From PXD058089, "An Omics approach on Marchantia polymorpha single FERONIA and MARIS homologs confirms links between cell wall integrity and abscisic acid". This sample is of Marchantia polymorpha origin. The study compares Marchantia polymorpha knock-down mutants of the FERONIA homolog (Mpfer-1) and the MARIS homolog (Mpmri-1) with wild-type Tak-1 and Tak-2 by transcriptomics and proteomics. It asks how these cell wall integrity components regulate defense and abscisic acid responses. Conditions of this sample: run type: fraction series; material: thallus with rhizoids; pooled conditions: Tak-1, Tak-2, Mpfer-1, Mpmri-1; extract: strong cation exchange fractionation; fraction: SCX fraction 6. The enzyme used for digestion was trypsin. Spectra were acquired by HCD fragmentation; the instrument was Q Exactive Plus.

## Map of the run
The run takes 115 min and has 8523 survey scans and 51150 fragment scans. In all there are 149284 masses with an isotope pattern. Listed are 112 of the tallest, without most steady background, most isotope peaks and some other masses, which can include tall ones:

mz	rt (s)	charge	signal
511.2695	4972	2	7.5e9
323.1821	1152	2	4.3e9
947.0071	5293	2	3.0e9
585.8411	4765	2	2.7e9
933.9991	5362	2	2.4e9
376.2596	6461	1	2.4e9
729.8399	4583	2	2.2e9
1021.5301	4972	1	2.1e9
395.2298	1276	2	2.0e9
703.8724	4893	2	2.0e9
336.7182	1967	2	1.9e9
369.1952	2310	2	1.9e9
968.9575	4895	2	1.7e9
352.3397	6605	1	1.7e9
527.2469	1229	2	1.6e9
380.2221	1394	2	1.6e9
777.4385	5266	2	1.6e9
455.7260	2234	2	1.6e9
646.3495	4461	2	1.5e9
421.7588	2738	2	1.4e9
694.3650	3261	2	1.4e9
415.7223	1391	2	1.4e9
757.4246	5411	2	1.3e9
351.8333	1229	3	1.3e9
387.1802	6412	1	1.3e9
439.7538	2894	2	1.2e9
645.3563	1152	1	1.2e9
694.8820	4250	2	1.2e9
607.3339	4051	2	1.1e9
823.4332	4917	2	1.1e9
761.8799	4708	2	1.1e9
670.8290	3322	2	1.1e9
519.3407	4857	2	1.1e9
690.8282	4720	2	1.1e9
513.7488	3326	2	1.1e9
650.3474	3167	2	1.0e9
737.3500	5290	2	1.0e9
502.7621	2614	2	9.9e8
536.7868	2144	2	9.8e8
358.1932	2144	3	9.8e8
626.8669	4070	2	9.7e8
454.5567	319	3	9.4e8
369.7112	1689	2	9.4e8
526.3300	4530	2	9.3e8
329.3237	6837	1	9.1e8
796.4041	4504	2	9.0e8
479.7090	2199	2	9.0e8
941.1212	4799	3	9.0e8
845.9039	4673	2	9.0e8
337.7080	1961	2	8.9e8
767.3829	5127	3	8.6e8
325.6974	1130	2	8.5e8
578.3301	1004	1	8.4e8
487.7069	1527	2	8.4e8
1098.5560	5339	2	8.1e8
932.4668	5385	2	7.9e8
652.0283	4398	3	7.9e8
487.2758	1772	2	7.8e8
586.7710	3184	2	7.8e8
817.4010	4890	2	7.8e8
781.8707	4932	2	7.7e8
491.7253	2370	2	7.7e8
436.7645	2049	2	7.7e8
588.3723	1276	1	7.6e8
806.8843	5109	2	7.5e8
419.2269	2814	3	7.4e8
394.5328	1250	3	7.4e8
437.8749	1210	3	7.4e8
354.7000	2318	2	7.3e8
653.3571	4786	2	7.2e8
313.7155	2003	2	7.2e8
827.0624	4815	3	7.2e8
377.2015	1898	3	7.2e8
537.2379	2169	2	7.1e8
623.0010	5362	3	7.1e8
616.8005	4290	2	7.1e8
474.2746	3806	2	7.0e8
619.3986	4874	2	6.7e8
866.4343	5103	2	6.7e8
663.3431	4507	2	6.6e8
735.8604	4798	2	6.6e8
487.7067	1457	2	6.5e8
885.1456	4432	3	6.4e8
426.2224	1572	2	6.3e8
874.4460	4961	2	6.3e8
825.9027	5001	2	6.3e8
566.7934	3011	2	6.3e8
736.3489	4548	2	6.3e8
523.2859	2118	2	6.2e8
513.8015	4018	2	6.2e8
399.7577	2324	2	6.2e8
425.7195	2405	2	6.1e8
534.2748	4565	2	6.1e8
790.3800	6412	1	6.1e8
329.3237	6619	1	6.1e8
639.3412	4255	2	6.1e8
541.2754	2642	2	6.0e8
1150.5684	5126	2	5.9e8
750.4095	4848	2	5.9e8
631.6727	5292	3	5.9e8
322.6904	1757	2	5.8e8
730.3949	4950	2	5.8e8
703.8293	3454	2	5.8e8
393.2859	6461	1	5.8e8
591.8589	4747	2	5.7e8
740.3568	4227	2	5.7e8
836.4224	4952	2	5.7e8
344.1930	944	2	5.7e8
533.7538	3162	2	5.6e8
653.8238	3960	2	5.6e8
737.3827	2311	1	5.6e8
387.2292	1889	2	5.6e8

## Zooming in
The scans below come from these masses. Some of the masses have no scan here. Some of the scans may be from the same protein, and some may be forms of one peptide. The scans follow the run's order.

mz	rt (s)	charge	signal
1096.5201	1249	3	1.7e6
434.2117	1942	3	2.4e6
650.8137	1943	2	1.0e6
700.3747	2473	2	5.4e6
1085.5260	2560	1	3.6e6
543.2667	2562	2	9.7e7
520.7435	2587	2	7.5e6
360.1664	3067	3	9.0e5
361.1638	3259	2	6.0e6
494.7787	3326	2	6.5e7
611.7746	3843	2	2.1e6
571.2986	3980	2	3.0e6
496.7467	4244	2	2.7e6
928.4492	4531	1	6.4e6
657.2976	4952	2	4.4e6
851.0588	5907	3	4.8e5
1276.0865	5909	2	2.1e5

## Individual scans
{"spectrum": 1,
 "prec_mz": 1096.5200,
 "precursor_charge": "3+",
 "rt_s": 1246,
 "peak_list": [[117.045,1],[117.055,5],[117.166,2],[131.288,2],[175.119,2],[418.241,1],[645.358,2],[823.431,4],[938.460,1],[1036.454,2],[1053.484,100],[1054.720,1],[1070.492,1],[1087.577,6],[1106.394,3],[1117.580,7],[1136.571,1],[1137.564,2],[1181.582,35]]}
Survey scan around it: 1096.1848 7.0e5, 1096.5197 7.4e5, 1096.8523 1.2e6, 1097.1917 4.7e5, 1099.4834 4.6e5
What each peak is: no assignments
Possible peptides: no confident match

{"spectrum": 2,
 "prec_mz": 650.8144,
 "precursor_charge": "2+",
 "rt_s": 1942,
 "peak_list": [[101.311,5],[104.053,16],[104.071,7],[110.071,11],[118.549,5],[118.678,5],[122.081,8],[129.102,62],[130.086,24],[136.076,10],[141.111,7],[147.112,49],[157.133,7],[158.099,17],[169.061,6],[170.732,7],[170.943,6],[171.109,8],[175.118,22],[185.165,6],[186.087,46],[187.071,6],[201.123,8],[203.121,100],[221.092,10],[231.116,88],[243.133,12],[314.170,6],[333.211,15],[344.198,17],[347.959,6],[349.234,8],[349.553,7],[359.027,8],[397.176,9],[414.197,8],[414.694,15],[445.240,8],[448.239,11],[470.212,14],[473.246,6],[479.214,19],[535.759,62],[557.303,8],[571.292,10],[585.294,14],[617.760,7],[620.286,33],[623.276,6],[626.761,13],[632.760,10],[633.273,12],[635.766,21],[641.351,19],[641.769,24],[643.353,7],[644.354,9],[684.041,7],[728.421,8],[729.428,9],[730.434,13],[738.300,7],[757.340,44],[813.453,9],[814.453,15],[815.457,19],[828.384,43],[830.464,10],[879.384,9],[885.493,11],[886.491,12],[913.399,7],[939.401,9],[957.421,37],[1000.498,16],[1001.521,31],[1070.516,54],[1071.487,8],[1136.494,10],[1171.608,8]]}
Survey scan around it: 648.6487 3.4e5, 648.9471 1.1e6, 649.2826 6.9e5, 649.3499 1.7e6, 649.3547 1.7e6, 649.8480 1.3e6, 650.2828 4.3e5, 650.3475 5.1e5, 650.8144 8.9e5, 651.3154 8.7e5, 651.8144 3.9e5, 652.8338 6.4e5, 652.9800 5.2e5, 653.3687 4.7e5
What each peak is: immonium M at 104.053 | immonium H at 110.071 | y1-H2O+ at 129.102 | y1-NH3+ at 130.086 | y1+ at 147.112 | a2+ at 203.121 | b2+ at 231.116 | int IE at 243.133 | int IEA at 314.170 | y3+ at 333.211 | b3+ at 344.198 | y8++ at 414.694 | y4+ at 448.239 | y9-H2O++ at 470.212 | b4+ at 473.246 | y9++ at 479.214 | y10++ at 535.759 | y11++ at 585.294 | y6+ at 620.286 | y7+ at 757.340 | y8+ at 828.384 | y9-H2O+ at 939.401 | y9+ at 957.421 | y10+ at 1070.516 | b11-H2O+ at 1136.494
Possible peptides:
- MVIEAHGDDSVK (confidence 0.99)
From: Cysteine proteinase inhibitor (AXG93_1713s1030, A0A176VSA5)

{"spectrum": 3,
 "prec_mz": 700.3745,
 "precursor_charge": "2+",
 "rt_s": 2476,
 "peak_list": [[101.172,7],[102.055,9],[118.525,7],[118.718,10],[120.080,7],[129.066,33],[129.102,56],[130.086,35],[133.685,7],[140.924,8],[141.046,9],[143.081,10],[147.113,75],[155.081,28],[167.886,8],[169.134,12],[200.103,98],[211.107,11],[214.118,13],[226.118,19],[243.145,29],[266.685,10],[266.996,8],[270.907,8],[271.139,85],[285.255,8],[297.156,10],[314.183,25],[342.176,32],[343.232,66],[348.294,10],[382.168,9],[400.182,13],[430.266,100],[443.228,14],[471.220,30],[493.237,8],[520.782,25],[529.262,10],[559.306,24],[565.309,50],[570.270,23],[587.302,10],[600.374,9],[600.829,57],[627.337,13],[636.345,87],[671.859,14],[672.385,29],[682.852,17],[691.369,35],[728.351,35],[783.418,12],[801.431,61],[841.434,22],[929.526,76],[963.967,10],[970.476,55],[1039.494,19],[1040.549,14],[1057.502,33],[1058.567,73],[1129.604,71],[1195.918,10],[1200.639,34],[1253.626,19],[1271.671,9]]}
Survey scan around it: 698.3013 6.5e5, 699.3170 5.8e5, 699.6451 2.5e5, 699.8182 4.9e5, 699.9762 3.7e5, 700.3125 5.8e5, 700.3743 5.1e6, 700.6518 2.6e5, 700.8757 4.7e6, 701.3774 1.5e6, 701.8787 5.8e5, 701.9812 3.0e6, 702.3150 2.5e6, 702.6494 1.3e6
What each peak is: immonium E at 102.055 | y1-H2O+ at 129.102 | y1-NH3+ at 130.086 | y1+ at 147.113 | b2+ at 200.103 | int AAA at 214.118 | b4-H2O+ at 382.168 | b4+ at 400.182 | b5+ at 471.220 | y12++ at 600.829 | y13-H2O++ at 627.337 | y13++ at 636.345 | parent-H2O++ at 691.369 | y9+ at 929.526 | y12+ at 1200.639 | b13+ at 1253.626 | y13+ at 1271.671
Possible peptides:
- QAEAAAARRAAADK (confidence 0.60)
- other (confidence 0.40)
From: Uncharacterized protein (AXG93_2018s1340, A0A176WCX8), if the peptide is right

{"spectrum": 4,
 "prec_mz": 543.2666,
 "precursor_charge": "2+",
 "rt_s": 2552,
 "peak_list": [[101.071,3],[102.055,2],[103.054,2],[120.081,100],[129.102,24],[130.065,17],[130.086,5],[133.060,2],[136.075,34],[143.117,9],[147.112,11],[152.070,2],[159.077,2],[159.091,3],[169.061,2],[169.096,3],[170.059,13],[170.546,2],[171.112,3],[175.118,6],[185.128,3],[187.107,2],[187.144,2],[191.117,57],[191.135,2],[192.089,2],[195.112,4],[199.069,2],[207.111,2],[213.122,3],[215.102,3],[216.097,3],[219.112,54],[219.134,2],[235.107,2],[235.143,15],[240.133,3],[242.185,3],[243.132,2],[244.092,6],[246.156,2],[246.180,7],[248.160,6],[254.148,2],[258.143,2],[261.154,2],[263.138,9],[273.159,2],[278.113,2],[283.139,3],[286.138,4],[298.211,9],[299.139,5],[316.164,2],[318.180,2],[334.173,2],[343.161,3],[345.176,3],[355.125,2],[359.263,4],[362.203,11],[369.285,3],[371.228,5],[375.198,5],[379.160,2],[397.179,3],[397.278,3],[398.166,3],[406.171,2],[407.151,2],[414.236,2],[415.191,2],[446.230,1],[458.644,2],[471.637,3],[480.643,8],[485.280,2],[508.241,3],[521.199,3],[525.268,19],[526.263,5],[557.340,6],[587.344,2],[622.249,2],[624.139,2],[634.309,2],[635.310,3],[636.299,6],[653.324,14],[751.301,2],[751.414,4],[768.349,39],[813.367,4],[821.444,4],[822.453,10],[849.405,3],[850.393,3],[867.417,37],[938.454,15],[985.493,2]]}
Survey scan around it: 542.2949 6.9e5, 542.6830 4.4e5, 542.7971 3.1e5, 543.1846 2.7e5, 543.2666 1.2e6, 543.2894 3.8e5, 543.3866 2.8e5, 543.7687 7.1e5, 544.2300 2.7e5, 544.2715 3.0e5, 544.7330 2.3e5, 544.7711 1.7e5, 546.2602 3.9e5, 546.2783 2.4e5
What each peak is: immonium Q at 101.071 | immonium F at 120.081 | y1-H2O+ at 129.102 | y1-NH3+ at 130.086 | immonium Y at 136.075 | int AV-CO at 143.117 | y1+ at 147.112 | int AV at 171.112 | int VD-CO at 187.107 | a2+ at 191.117 | int VD at 215.102 | int NT at 216.097 | b2+ at 219.112 | int DQ at 244.092 | y2+ at 248.160 | y4++ at 263.138 | int YN at 278.113 | int AVD at 286.138 | b3+ at 318.180 | int VDQ at 343.161 | y3-NH3+ at 345.176 | y3+ at 362.203 | int YNT at 379.160 | int QYN at 406.171 | y4-NH3+ at 508.241 | int DQYN at 521.199 | y4+ at 525.268 | y5-H2O+ at 635.310 | y5-NH3+ at 636.299 | y5+ at 653.324 | y6+ at 768.349 | y7-H2O+ at 849.405 | y7-NH3+ at 850.393 | y7+ at 867.417 | y8+ at 938.454
Possible peptides:
- FAVDQYNTK (confidence 0.99)
From: Cysteine proteinase inhibitor (AXG93_1713s1030, A0A176VSA5)

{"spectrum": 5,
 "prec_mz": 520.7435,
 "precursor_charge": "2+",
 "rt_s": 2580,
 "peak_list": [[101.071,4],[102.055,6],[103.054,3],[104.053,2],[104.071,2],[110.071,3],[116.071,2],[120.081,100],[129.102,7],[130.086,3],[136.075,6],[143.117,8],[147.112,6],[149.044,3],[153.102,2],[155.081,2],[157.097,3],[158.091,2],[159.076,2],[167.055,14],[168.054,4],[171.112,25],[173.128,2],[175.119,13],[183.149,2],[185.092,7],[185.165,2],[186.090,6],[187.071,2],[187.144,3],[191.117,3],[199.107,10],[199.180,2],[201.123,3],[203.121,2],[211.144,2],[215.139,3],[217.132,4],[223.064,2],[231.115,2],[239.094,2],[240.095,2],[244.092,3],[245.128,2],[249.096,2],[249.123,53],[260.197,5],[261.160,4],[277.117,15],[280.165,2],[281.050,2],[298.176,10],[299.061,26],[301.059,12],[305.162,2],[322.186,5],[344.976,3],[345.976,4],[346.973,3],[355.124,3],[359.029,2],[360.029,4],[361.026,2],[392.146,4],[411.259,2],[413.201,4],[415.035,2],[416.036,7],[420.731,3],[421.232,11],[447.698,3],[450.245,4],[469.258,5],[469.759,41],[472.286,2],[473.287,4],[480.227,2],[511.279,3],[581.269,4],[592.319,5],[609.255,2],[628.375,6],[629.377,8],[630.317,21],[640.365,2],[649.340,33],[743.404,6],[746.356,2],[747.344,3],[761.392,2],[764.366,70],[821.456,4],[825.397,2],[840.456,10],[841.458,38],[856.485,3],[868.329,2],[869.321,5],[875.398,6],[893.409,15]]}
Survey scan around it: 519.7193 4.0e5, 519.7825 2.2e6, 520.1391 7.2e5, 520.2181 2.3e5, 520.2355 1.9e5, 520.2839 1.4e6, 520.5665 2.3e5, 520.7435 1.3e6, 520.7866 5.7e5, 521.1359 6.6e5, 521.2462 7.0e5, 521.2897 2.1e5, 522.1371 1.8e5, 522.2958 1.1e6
What each peak is: immonium Q at 101.071 | immonium E at 102.055 | immonium F at 120.081 | y1-NH3+ at 158.091 | y1+ at 175.119 | int DGA at 244.092 | a2+ at 249.123 | b2+ at 277.117 | y2-NH3+ at 305.162 | y2+ at 322.186 | b3+ at 392.146 | y3+ at 450.245 | y5+ at 592.319 | y6+ at 649.340 | y7-H2O+ at 746.356 | y7-NH3+ at 747.344 | y7+ at 764.366 | y8-H2O+ at 875.398 | y8+ at 893.409
Possible peptides:
- FEDGAAQFR (confidence 0.99)
From: Uncharacterized protein (AXG93_638s1510, A0A176W6D0)

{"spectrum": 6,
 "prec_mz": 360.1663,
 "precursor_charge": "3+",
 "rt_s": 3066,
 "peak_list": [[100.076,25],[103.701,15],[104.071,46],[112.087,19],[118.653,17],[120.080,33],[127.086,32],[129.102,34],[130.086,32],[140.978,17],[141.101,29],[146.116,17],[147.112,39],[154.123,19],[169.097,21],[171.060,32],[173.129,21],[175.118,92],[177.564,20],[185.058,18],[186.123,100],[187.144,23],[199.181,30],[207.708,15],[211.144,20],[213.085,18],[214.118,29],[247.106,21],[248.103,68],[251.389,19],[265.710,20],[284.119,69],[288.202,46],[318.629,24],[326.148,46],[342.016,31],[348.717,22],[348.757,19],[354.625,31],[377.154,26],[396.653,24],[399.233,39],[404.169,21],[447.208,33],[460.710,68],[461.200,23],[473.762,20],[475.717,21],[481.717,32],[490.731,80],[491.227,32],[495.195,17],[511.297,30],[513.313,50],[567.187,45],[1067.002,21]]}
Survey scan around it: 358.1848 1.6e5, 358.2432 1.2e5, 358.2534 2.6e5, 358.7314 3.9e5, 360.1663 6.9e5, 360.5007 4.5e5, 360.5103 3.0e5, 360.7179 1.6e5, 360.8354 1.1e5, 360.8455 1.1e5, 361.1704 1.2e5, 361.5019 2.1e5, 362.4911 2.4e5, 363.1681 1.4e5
What each peak is: no assignments
Possible peptides: unassigned

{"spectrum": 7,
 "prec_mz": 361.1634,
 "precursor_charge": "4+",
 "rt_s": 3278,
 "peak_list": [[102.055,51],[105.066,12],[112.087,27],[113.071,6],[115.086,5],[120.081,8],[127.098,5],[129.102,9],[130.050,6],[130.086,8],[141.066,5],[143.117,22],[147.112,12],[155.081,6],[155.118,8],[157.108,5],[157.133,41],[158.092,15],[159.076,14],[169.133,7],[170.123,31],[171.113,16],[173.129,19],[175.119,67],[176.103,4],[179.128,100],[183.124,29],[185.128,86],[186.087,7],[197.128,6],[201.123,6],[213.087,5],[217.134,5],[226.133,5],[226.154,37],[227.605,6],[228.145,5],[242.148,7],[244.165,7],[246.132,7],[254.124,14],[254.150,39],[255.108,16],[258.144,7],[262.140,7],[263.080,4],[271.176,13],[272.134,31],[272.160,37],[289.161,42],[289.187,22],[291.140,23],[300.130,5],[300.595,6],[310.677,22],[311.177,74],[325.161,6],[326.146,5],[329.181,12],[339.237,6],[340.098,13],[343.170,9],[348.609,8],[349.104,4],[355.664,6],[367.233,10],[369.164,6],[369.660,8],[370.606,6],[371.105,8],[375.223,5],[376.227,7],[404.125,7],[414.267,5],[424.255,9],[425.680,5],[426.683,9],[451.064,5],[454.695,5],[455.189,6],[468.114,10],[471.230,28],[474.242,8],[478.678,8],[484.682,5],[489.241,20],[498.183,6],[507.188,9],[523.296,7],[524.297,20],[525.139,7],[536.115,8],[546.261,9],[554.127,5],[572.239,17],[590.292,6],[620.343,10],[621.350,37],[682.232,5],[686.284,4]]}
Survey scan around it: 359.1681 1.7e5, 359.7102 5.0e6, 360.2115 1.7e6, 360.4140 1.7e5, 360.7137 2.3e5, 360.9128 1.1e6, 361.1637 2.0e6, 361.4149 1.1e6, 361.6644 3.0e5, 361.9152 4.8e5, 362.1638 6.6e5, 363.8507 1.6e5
What each peak is: no assignments
Possible peptides: no confident match

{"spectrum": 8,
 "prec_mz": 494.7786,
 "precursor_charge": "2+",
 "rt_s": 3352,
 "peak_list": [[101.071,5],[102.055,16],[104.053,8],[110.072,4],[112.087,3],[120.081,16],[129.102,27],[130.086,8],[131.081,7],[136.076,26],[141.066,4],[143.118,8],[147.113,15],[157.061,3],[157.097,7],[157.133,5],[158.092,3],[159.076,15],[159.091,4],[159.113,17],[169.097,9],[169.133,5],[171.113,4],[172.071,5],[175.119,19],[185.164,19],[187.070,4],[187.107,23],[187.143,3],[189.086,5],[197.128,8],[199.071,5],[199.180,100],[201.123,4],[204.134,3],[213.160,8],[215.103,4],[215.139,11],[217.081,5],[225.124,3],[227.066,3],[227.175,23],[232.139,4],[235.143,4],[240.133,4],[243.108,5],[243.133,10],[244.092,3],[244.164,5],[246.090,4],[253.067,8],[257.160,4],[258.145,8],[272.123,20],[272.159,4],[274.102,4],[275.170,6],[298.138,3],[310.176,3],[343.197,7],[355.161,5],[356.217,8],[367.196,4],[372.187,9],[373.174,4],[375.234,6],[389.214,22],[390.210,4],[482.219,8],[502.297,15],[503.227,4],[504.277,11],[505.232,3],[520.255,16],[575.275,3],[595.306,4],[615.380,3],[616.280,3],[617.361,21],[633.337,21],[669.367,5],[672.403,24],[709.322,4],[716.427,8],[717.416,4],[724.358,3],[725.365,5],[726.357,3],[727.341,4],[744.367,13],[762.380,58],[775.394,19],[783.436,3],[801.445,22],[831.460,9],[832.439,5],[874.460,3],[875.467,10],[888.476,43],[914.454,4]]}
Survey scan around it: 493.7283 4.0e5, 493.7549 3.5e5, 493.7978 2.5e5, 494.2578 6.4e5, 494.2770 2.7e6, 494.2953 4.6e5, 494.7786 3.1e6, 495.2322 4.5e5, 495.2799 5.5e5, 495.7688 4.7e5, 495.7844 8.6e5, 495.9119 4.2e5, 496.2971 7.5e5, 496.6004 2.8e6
What each peak is: immonium Q at 101.071 | immonium E at 102.055 | immonium M at 104.053 | y1-H2O+ at 129.102 | y1-NH3+ at 130.086 | y1+ at 147.113 | a2+ at 199.180 | b2+ at 227.175 | y2-H2O+ at 257.160 | y2-NH3+ at 258.145 | y2+ at 275.170 | b3+ at 356.217 | y3-NH3+ at 372.187 | y3+ at 389.214 | y4-NH3+ at 503.227 | y4+ at 520.255 | y5+ at 633.337 | y6-H2O+ at 744.367 | y6+ at 762.380 | y7+ at 875.467
Possible peptides:
- LIELMNQK (confidence 0.99)
From: 5'-nucleotidase (AXG93_949s1090, A0A176VYN2)
Probable co-eluting peptide: VGDVIESIR/2 at m/z 494.28, with b2+ at 157.097 | y1+ at 175.119 | b3+ at 272.123 | y3+ at 375.234 | y4+ at 504.277 | y5+ at 617.361 | y6+ at 716.427 | y7+ at 831.460 | y8+ at 888.476

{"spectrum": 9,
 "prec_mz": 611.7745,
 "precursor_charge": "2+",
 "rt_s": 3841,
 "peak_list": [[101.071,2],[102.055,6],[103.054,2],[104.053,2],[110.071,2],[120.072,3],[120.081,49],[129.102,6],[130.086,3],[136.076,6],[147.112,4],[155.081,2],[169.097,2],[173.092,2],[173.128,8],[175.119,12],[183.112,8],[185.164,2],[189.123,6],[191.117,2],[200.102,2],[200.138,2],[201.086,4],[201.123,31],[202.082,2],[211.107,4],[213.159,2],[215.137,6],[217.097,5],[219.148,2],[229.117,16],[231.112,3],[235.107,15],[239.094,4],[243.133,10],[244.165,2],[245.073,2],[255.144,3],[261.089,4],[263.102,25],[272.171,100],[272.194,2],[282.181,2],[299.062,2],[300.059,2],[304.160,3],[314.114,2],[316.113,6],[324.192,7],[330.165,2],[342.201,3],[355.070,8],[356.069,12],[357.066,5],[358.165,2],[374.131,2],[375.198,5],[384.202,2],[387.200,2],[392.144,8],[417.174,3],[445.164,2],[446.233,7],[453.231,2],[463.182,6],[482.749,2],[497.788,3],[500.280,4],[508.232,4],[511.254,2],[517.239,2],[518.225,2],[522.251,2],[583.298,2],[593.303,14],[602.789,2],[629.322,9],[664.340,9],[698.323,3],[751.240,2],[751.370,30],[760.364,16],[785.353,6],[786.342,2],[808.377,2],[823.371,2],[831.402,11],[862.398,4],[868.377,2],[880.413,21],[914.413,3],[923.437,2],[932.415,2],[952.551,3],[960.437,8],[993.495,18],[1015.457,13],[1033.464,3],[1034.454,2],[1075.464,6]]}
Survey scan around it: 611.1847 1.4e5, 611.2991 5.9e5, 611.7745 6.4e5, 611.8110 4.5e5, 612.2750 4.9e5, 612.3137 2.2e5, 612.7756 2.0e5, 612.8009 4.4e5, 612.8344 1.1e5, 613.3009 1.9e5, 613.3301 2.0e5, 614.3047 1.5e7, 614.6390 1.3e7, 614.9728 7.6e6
What each peak is: immonium E at 102.055 | immonium M at 104.053 | immonium F at 120.081 | int EA-CO at 173.092 | y1+ at 175.119 | int EA at 201.086 | int LD-CO at 201.123 | int EL-CO at 215.137 | int LD at 229.117 | a2+ at 235.107 | int EL at 243.133 | y2-NH3+ at 255.144 | int ME at 261.089 | b2+ at 263.102 | y2+ at 272.171 | int DEA at 316.113 | b3-H2O+ at 374.131 | y3+ at 387.200 | b3+ at 392.144 | b4+ at 463.182 | y4+ at 500.280 | y5+ at 629.322 | y6+ at 760.364 | y7+ at 831.402 | y8+ at 960.437 | y9+ at 1075.464
Possible peptides:
- FDEAMELDPR (confidence 0.99)
From: Uncharacterized protein (AXG93_638s1510, A0A176W6D0)

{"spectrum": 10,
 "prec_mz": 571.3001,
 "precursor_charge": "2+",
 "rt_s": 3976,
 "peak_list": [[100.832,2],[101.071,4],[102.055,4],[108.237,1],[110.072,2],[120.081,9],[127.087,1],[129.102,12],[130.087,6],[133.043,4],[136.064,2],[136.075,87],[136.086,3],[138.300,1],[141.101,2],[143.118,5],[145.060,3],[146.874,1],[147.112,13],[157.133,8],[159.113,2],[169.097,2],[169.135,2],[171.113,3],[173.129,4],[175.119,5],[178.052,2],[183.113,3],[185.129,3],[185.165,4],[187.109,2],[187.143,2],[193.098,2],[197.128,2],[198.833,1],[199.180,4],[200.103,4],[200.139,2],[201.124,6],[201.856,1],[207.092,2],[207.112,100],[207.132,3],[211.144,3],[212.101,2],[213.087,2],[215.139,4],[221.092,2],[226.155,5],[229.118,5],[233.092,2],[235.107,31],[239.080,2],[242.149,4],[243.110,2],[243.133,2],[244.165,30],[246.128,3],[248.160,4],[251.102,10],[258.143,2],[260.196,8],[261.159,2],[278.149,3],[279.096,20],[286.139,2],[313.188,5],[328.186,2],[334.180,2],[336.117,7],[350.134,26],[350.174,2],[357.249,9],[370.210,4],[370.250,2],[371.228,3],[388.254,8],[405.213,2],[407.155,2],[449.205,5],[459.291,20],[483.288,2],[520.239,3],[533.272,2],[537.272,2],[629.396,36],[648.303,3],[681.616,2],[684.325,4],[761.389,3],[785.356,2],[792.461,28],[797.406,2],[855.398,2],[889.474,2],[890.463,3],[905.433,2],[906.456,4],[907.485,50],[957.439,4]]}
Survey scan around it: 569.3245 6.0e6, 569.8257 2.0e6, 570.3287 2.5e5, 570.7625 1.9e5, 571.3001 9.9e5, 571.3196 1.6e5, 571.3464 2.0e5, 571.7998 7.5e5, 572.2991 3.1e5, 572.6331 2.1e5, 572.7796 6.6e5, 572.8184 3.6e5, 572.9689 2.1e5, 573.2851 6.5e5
What each peak is: immonium Q at 101.071 | y1-H2O+ at 129.102 | y1-NH3+ at 130.087 | immonium Y at 136.075 | int GI-CO at 143.118 | y1+ at 147.112 | int IA-CO at 157.133 | int GI at 171.113 | int IA at 185.129 | int YG-CO at 193.098 | int AQ at 200.103 | a2+ at 207.112 | int YG at 221.092 | b2+ at 235.107 | int QL at 242.149 | int YD-CO at 251.102 | y2+ at 260.196 | int YD at 279.096 | int IAQ at 313.188 | int DYG at 336.117 | b3+ at 350.134 | int GIAQ at 370.210 | y3-NH3+ at 371.228 | y3+ at 388.254 | int YGIA at 405.213 | int DYGI at 449.205 | y4+ at 459.291 | y6+ at 629.396 | y7+ at 792.461 | y8-H2O+ at 889.474 | y8-NH3+ at 890.463 | y8+ at 907.485
Possible peptides:
- AYDYGIAQLK (confidence 0.99)
From: 5'-nucleotidase (AXG93_949s1090, A0A176VYN2)

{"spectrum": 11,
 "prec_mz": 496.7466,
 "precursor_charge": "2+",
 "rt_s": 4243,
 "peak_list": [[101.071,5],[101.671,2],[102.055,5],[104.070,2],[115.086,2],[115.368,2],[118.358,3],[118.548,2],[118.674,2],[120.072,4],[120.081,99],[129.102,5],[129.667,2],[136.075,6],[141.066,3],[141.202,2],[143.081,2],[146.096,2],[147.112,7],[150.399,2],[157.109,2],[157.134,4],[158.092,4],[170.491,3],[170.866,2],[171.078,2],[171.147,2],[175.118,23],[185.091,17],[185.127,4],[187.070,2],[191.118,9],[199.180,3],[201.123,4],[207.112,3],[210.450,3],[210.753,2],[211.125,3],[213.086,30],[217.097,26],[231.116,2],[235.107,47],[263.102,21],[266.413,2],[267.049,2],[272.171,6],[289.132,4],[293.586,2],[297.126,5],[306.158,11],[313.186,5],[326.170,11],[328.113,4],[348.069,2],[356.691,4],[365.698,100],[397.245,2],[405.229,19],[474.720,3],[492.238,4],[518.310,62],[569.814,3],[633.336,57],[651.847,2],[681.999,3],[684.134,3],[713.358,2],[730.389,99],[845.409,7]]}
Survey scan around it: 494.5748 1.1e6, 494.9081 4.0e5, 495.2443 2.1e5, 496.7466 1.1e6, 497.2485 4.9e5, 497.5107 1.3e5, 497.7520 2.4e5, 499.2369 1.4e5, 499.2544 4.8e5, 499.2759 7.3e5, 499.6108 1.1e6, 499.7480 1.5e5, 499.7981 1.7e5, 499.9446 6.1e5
What each peak is: immonium F at 120.081 | y1-H2O+ at 157.109 | y1-NH3+ at 158.092 | y1+ at 175.118 | int DP-CO at 185.091 | int DP at 213.086 | int VM at 231.116 | a2+ at 235.107 | b2+ at 263.102 | y2-NH3+ at 289.132 | y2+ at 306.158 | int PDL at 326.170 | int DPD at 328.113 | y6-H2O++ at 356.691 | y6++ at 365.698 | y3+ at 405.229 | y4+ at 518.310 | y5+ at 633.336 | y6-NH3+ at 713.358 | y6+ at 730.389 | y7+ at 845.409
Possible peptides:
- FDPDLVMR (confidence 0.99)
From: 5'-nucleotidase (AXG93_949s1090, A0A176VYN2)

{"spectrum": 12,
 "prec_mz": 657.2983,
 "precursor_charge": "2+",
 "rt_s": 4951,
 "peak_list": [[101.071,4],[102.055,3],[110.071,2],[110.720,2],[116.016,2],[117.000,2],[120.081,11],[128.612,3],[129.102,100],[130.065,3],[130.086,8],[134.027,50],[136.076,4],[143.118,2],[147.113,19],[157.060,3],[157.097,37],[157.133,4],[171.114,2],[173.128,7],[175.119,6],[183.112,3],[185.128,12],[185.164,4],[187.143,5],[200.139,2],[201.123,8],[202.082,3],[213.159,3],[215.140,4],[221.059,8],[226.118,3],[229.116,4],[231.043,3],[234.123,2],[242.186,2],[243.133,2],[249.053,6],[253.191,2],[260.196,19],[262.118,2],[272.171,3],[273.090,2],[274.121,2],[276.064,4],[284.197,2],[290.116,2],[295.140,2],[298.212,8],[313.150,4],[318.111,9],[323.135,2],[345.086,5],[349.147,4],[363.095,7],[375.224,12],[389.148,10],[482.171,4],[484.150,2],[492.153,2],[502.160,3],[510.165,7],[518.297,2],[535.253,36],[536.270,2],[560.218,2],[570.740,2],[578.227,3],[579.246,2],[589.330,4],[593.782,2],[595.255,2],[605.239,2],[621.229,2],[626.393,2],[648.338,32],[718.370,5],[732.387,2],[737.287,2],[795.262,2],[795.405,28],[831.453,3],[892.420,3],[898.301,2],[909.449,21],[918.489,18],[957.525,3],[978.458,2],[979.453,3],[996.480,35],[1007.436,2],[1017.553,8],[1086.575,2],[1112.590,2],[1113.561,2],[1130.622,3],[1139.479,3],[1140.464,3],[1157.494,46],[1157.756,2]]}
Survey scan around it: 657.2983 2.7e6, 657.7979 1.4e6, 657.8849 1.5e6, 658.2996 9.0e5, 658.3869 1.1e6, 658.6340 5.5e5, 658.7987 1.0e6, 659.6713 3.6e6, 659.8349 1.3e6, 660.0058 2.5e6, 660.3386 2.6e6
What each peak is: no assignments
Possible peptides: unidentified

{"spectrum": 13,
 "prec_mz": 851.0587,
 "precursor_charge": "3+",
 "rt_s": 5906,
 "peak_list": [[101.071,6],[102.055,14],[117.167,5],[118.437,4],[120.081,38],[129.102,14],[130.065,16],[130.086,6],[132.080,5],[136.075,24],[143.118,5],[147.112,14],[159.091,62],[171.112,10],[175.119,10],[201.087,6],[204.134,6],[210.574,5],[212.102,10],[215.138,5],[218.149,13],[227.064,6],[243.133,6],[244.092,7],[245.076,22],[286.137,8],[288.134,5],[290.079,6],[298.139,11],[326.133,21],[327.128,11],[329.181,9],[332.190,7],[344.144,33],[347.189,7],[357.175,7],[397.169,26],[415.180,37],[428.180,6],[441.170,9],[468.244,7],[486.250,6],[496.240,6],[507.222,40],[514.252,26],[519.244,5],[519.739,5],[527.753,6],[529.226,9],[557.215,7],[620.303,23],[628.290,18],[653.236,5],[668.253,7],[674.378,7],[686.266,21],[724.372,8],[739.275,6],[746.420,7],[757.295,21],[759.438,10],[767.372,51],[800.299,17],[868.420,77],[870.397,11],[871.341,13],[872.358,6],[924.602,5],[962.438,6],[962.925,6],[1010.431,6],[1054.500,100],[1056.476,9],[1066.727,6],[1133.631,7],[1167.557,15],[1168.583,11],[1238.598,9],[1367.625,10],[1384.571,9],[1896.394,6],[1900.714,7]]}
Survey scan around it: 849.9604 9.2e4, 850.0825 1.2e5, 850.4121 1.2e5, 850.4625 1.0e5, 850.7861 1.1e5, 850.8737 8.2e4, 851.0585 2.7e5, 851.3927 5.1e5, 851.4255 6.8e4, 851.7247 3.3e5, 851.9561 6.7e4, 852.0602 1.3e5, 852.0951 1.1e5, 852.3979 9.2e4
What each peak is: a1+ at 102.055 | immonium F at 120.081 | y1-H2O+ at 129.102 | y1-NH3+ at 130.086 | int VA-CO at 143.118 | y1+ at 147.112 | immonium W at 159.091 | int VA at 171.112 | int EA at 201.087 | int NP at 212.102 | y2+ at 218.149 | b2-H2O+ at 227.064 | b2+ at 245.076 | int DVA at 286.137 | int WT at 288.134 | int C[+57.0215]E at 290.079 | b3-H2O+ at 326.133 | int PND at 327.128 | y3-H2O+ at 329.181 | b3+ at 344.144 | y3+ at 347.189 | b4-H2O+ at 397.169 | b4+ at 415.180 | int NPND at 441.170 | a5+ at 486.250 | b5-H2O+ at 496.240 | y4+ at 507.222 | b5+ at 514.252 | y8-NH3++ at 519.244 | y8++ at 527.753 | int PNDTE at 557.215 | y5+ at 620.303 | b6+ at 628.290 | y6+ at 767.372 | y7+ at 868.420 | y16++ at 962.438 | y8+ at 1054.500 | b13+ at 1384.571
Possible peptides:
- EDVAVNPNDTEEAIWTFLC[+57.0215]EAK (confidence 0.99)
From: Uncharacterized protein (AXG93_638s1510, A0A176W6D0)
Probable co-eluting peptide: NEIVDTNGAGDSFVGGFLSQLVQGK/3 at m/z 851.43, with y2+ at 204.134 | b2+ at 244.092 | y3+ at 332.190 | b3+ at 357.175 | y7+ at 759.438 | y11+ at 1133.631

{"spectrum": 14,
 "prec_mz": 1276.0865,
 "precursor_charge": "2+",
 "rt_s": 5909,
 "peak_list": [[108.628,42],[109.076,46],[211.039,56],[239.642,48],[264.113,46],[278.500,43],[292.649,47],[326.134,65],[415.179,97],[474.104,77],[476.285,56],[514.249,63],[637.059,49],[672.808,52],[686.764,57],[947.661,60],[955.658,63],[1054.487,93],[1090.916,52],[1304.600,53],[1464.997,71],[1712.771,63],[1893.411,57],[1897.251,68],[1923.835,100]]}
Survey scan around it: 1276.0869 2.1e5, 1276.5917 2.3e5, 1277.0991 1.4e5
Same neutral mass as scan 13, at another charge and at about the same time. Shared peaks include scan 13's b4+, b5+ and y8+.
What each peak is: b3-H2O+ at 326.134 | b4+ at 415.179 | b5+ at 514.249 | y8+ at 1054.487 | y14+ at 1712.771
Possible peptides:
- EDVAVNPNDTEEAIWTFLC[+57.0215]EAK (confidence 0.60)
- other (confidence 0.40)
From: Uncharacterized protein (AXG93_638s1510, A0A176W6D0), if the peptide is right

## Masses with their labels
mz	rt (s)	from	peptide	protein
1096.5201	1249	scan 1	unassigned	-
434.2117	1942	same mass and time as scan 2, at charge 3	MVIEAHGDDSVK	Cysteine proteinase inhibitor (A0A176VSA5)
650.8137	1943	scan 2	MVIEAHGDDSVK	Cysteine proteinase inhibitor (A0A176VSA5)
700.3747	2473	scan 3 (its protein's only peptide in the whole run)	QAEAAAARRAAADK (uncertain)	Uncharacterized protein (A0A176WCX8), if the peptide is right (rests on one peptide)
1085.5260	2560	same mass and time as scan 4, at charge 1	FAVDQYNTK	Cysteine proteinase inhibitor (A0A176VSA5)
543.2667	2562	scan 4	FAVDQYNTK	Cysteine proteinase inhibitor (A0A176VSA5)
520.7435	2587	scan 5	FEDGAAQFR	Uncharacterized protein (A0A176W6D0)
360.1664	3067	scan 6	unassigned	-
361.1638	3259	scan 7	unassigned	-
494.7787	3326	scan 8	LIELMNQK	5'-nucleotidase (A0A176VYN2)
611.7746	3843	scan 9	FDEAMELDPR	Uncharacterized protein (A0A176W6D0)
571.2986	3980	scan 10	AYDYGIAQLK	5'-nucleotidase (A0A176VYN2)
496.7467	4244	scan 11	FDPDLVMR	5'-nucleotidase (A0A176VYN2)
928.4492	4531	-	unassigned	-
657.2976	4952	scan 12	unassigned	-
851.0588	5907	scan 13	EDVAVNPNDTEEAIWTFLC[+57.0215]EAK	Uncharacterized protein (A0A176W6D0)
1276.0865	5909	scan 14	EDVAVNPNDTEEAIWTFLC[+57.0215]EAK (uncertain)	Uncharacterized protein (A0A176W6D0), if the peptide is right

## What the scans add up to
- Scans 2 and 4: 2 peptides of Cysteine proteinase inhibitor (AXG93_1713s1030, A0A176VSA5). These scans cover residues 216-224 and 302-313 of its 436 residues.
- Scans 5, 9 and 13: 3 peptides of Uncharacterized protein (AXG93_638s1510, A0A176W6D0). These scans cover residues 128-137 and 155-185 of its 296 residues. Scan 14 may belong here too.
- Scans 8, 10 and 11: 3 peptides of 5'-nucleotidase (AXG93_949s1090, A0A176VYN2). These scans cover residues 343-352, 363-370 and 649-656 of its 805 residues.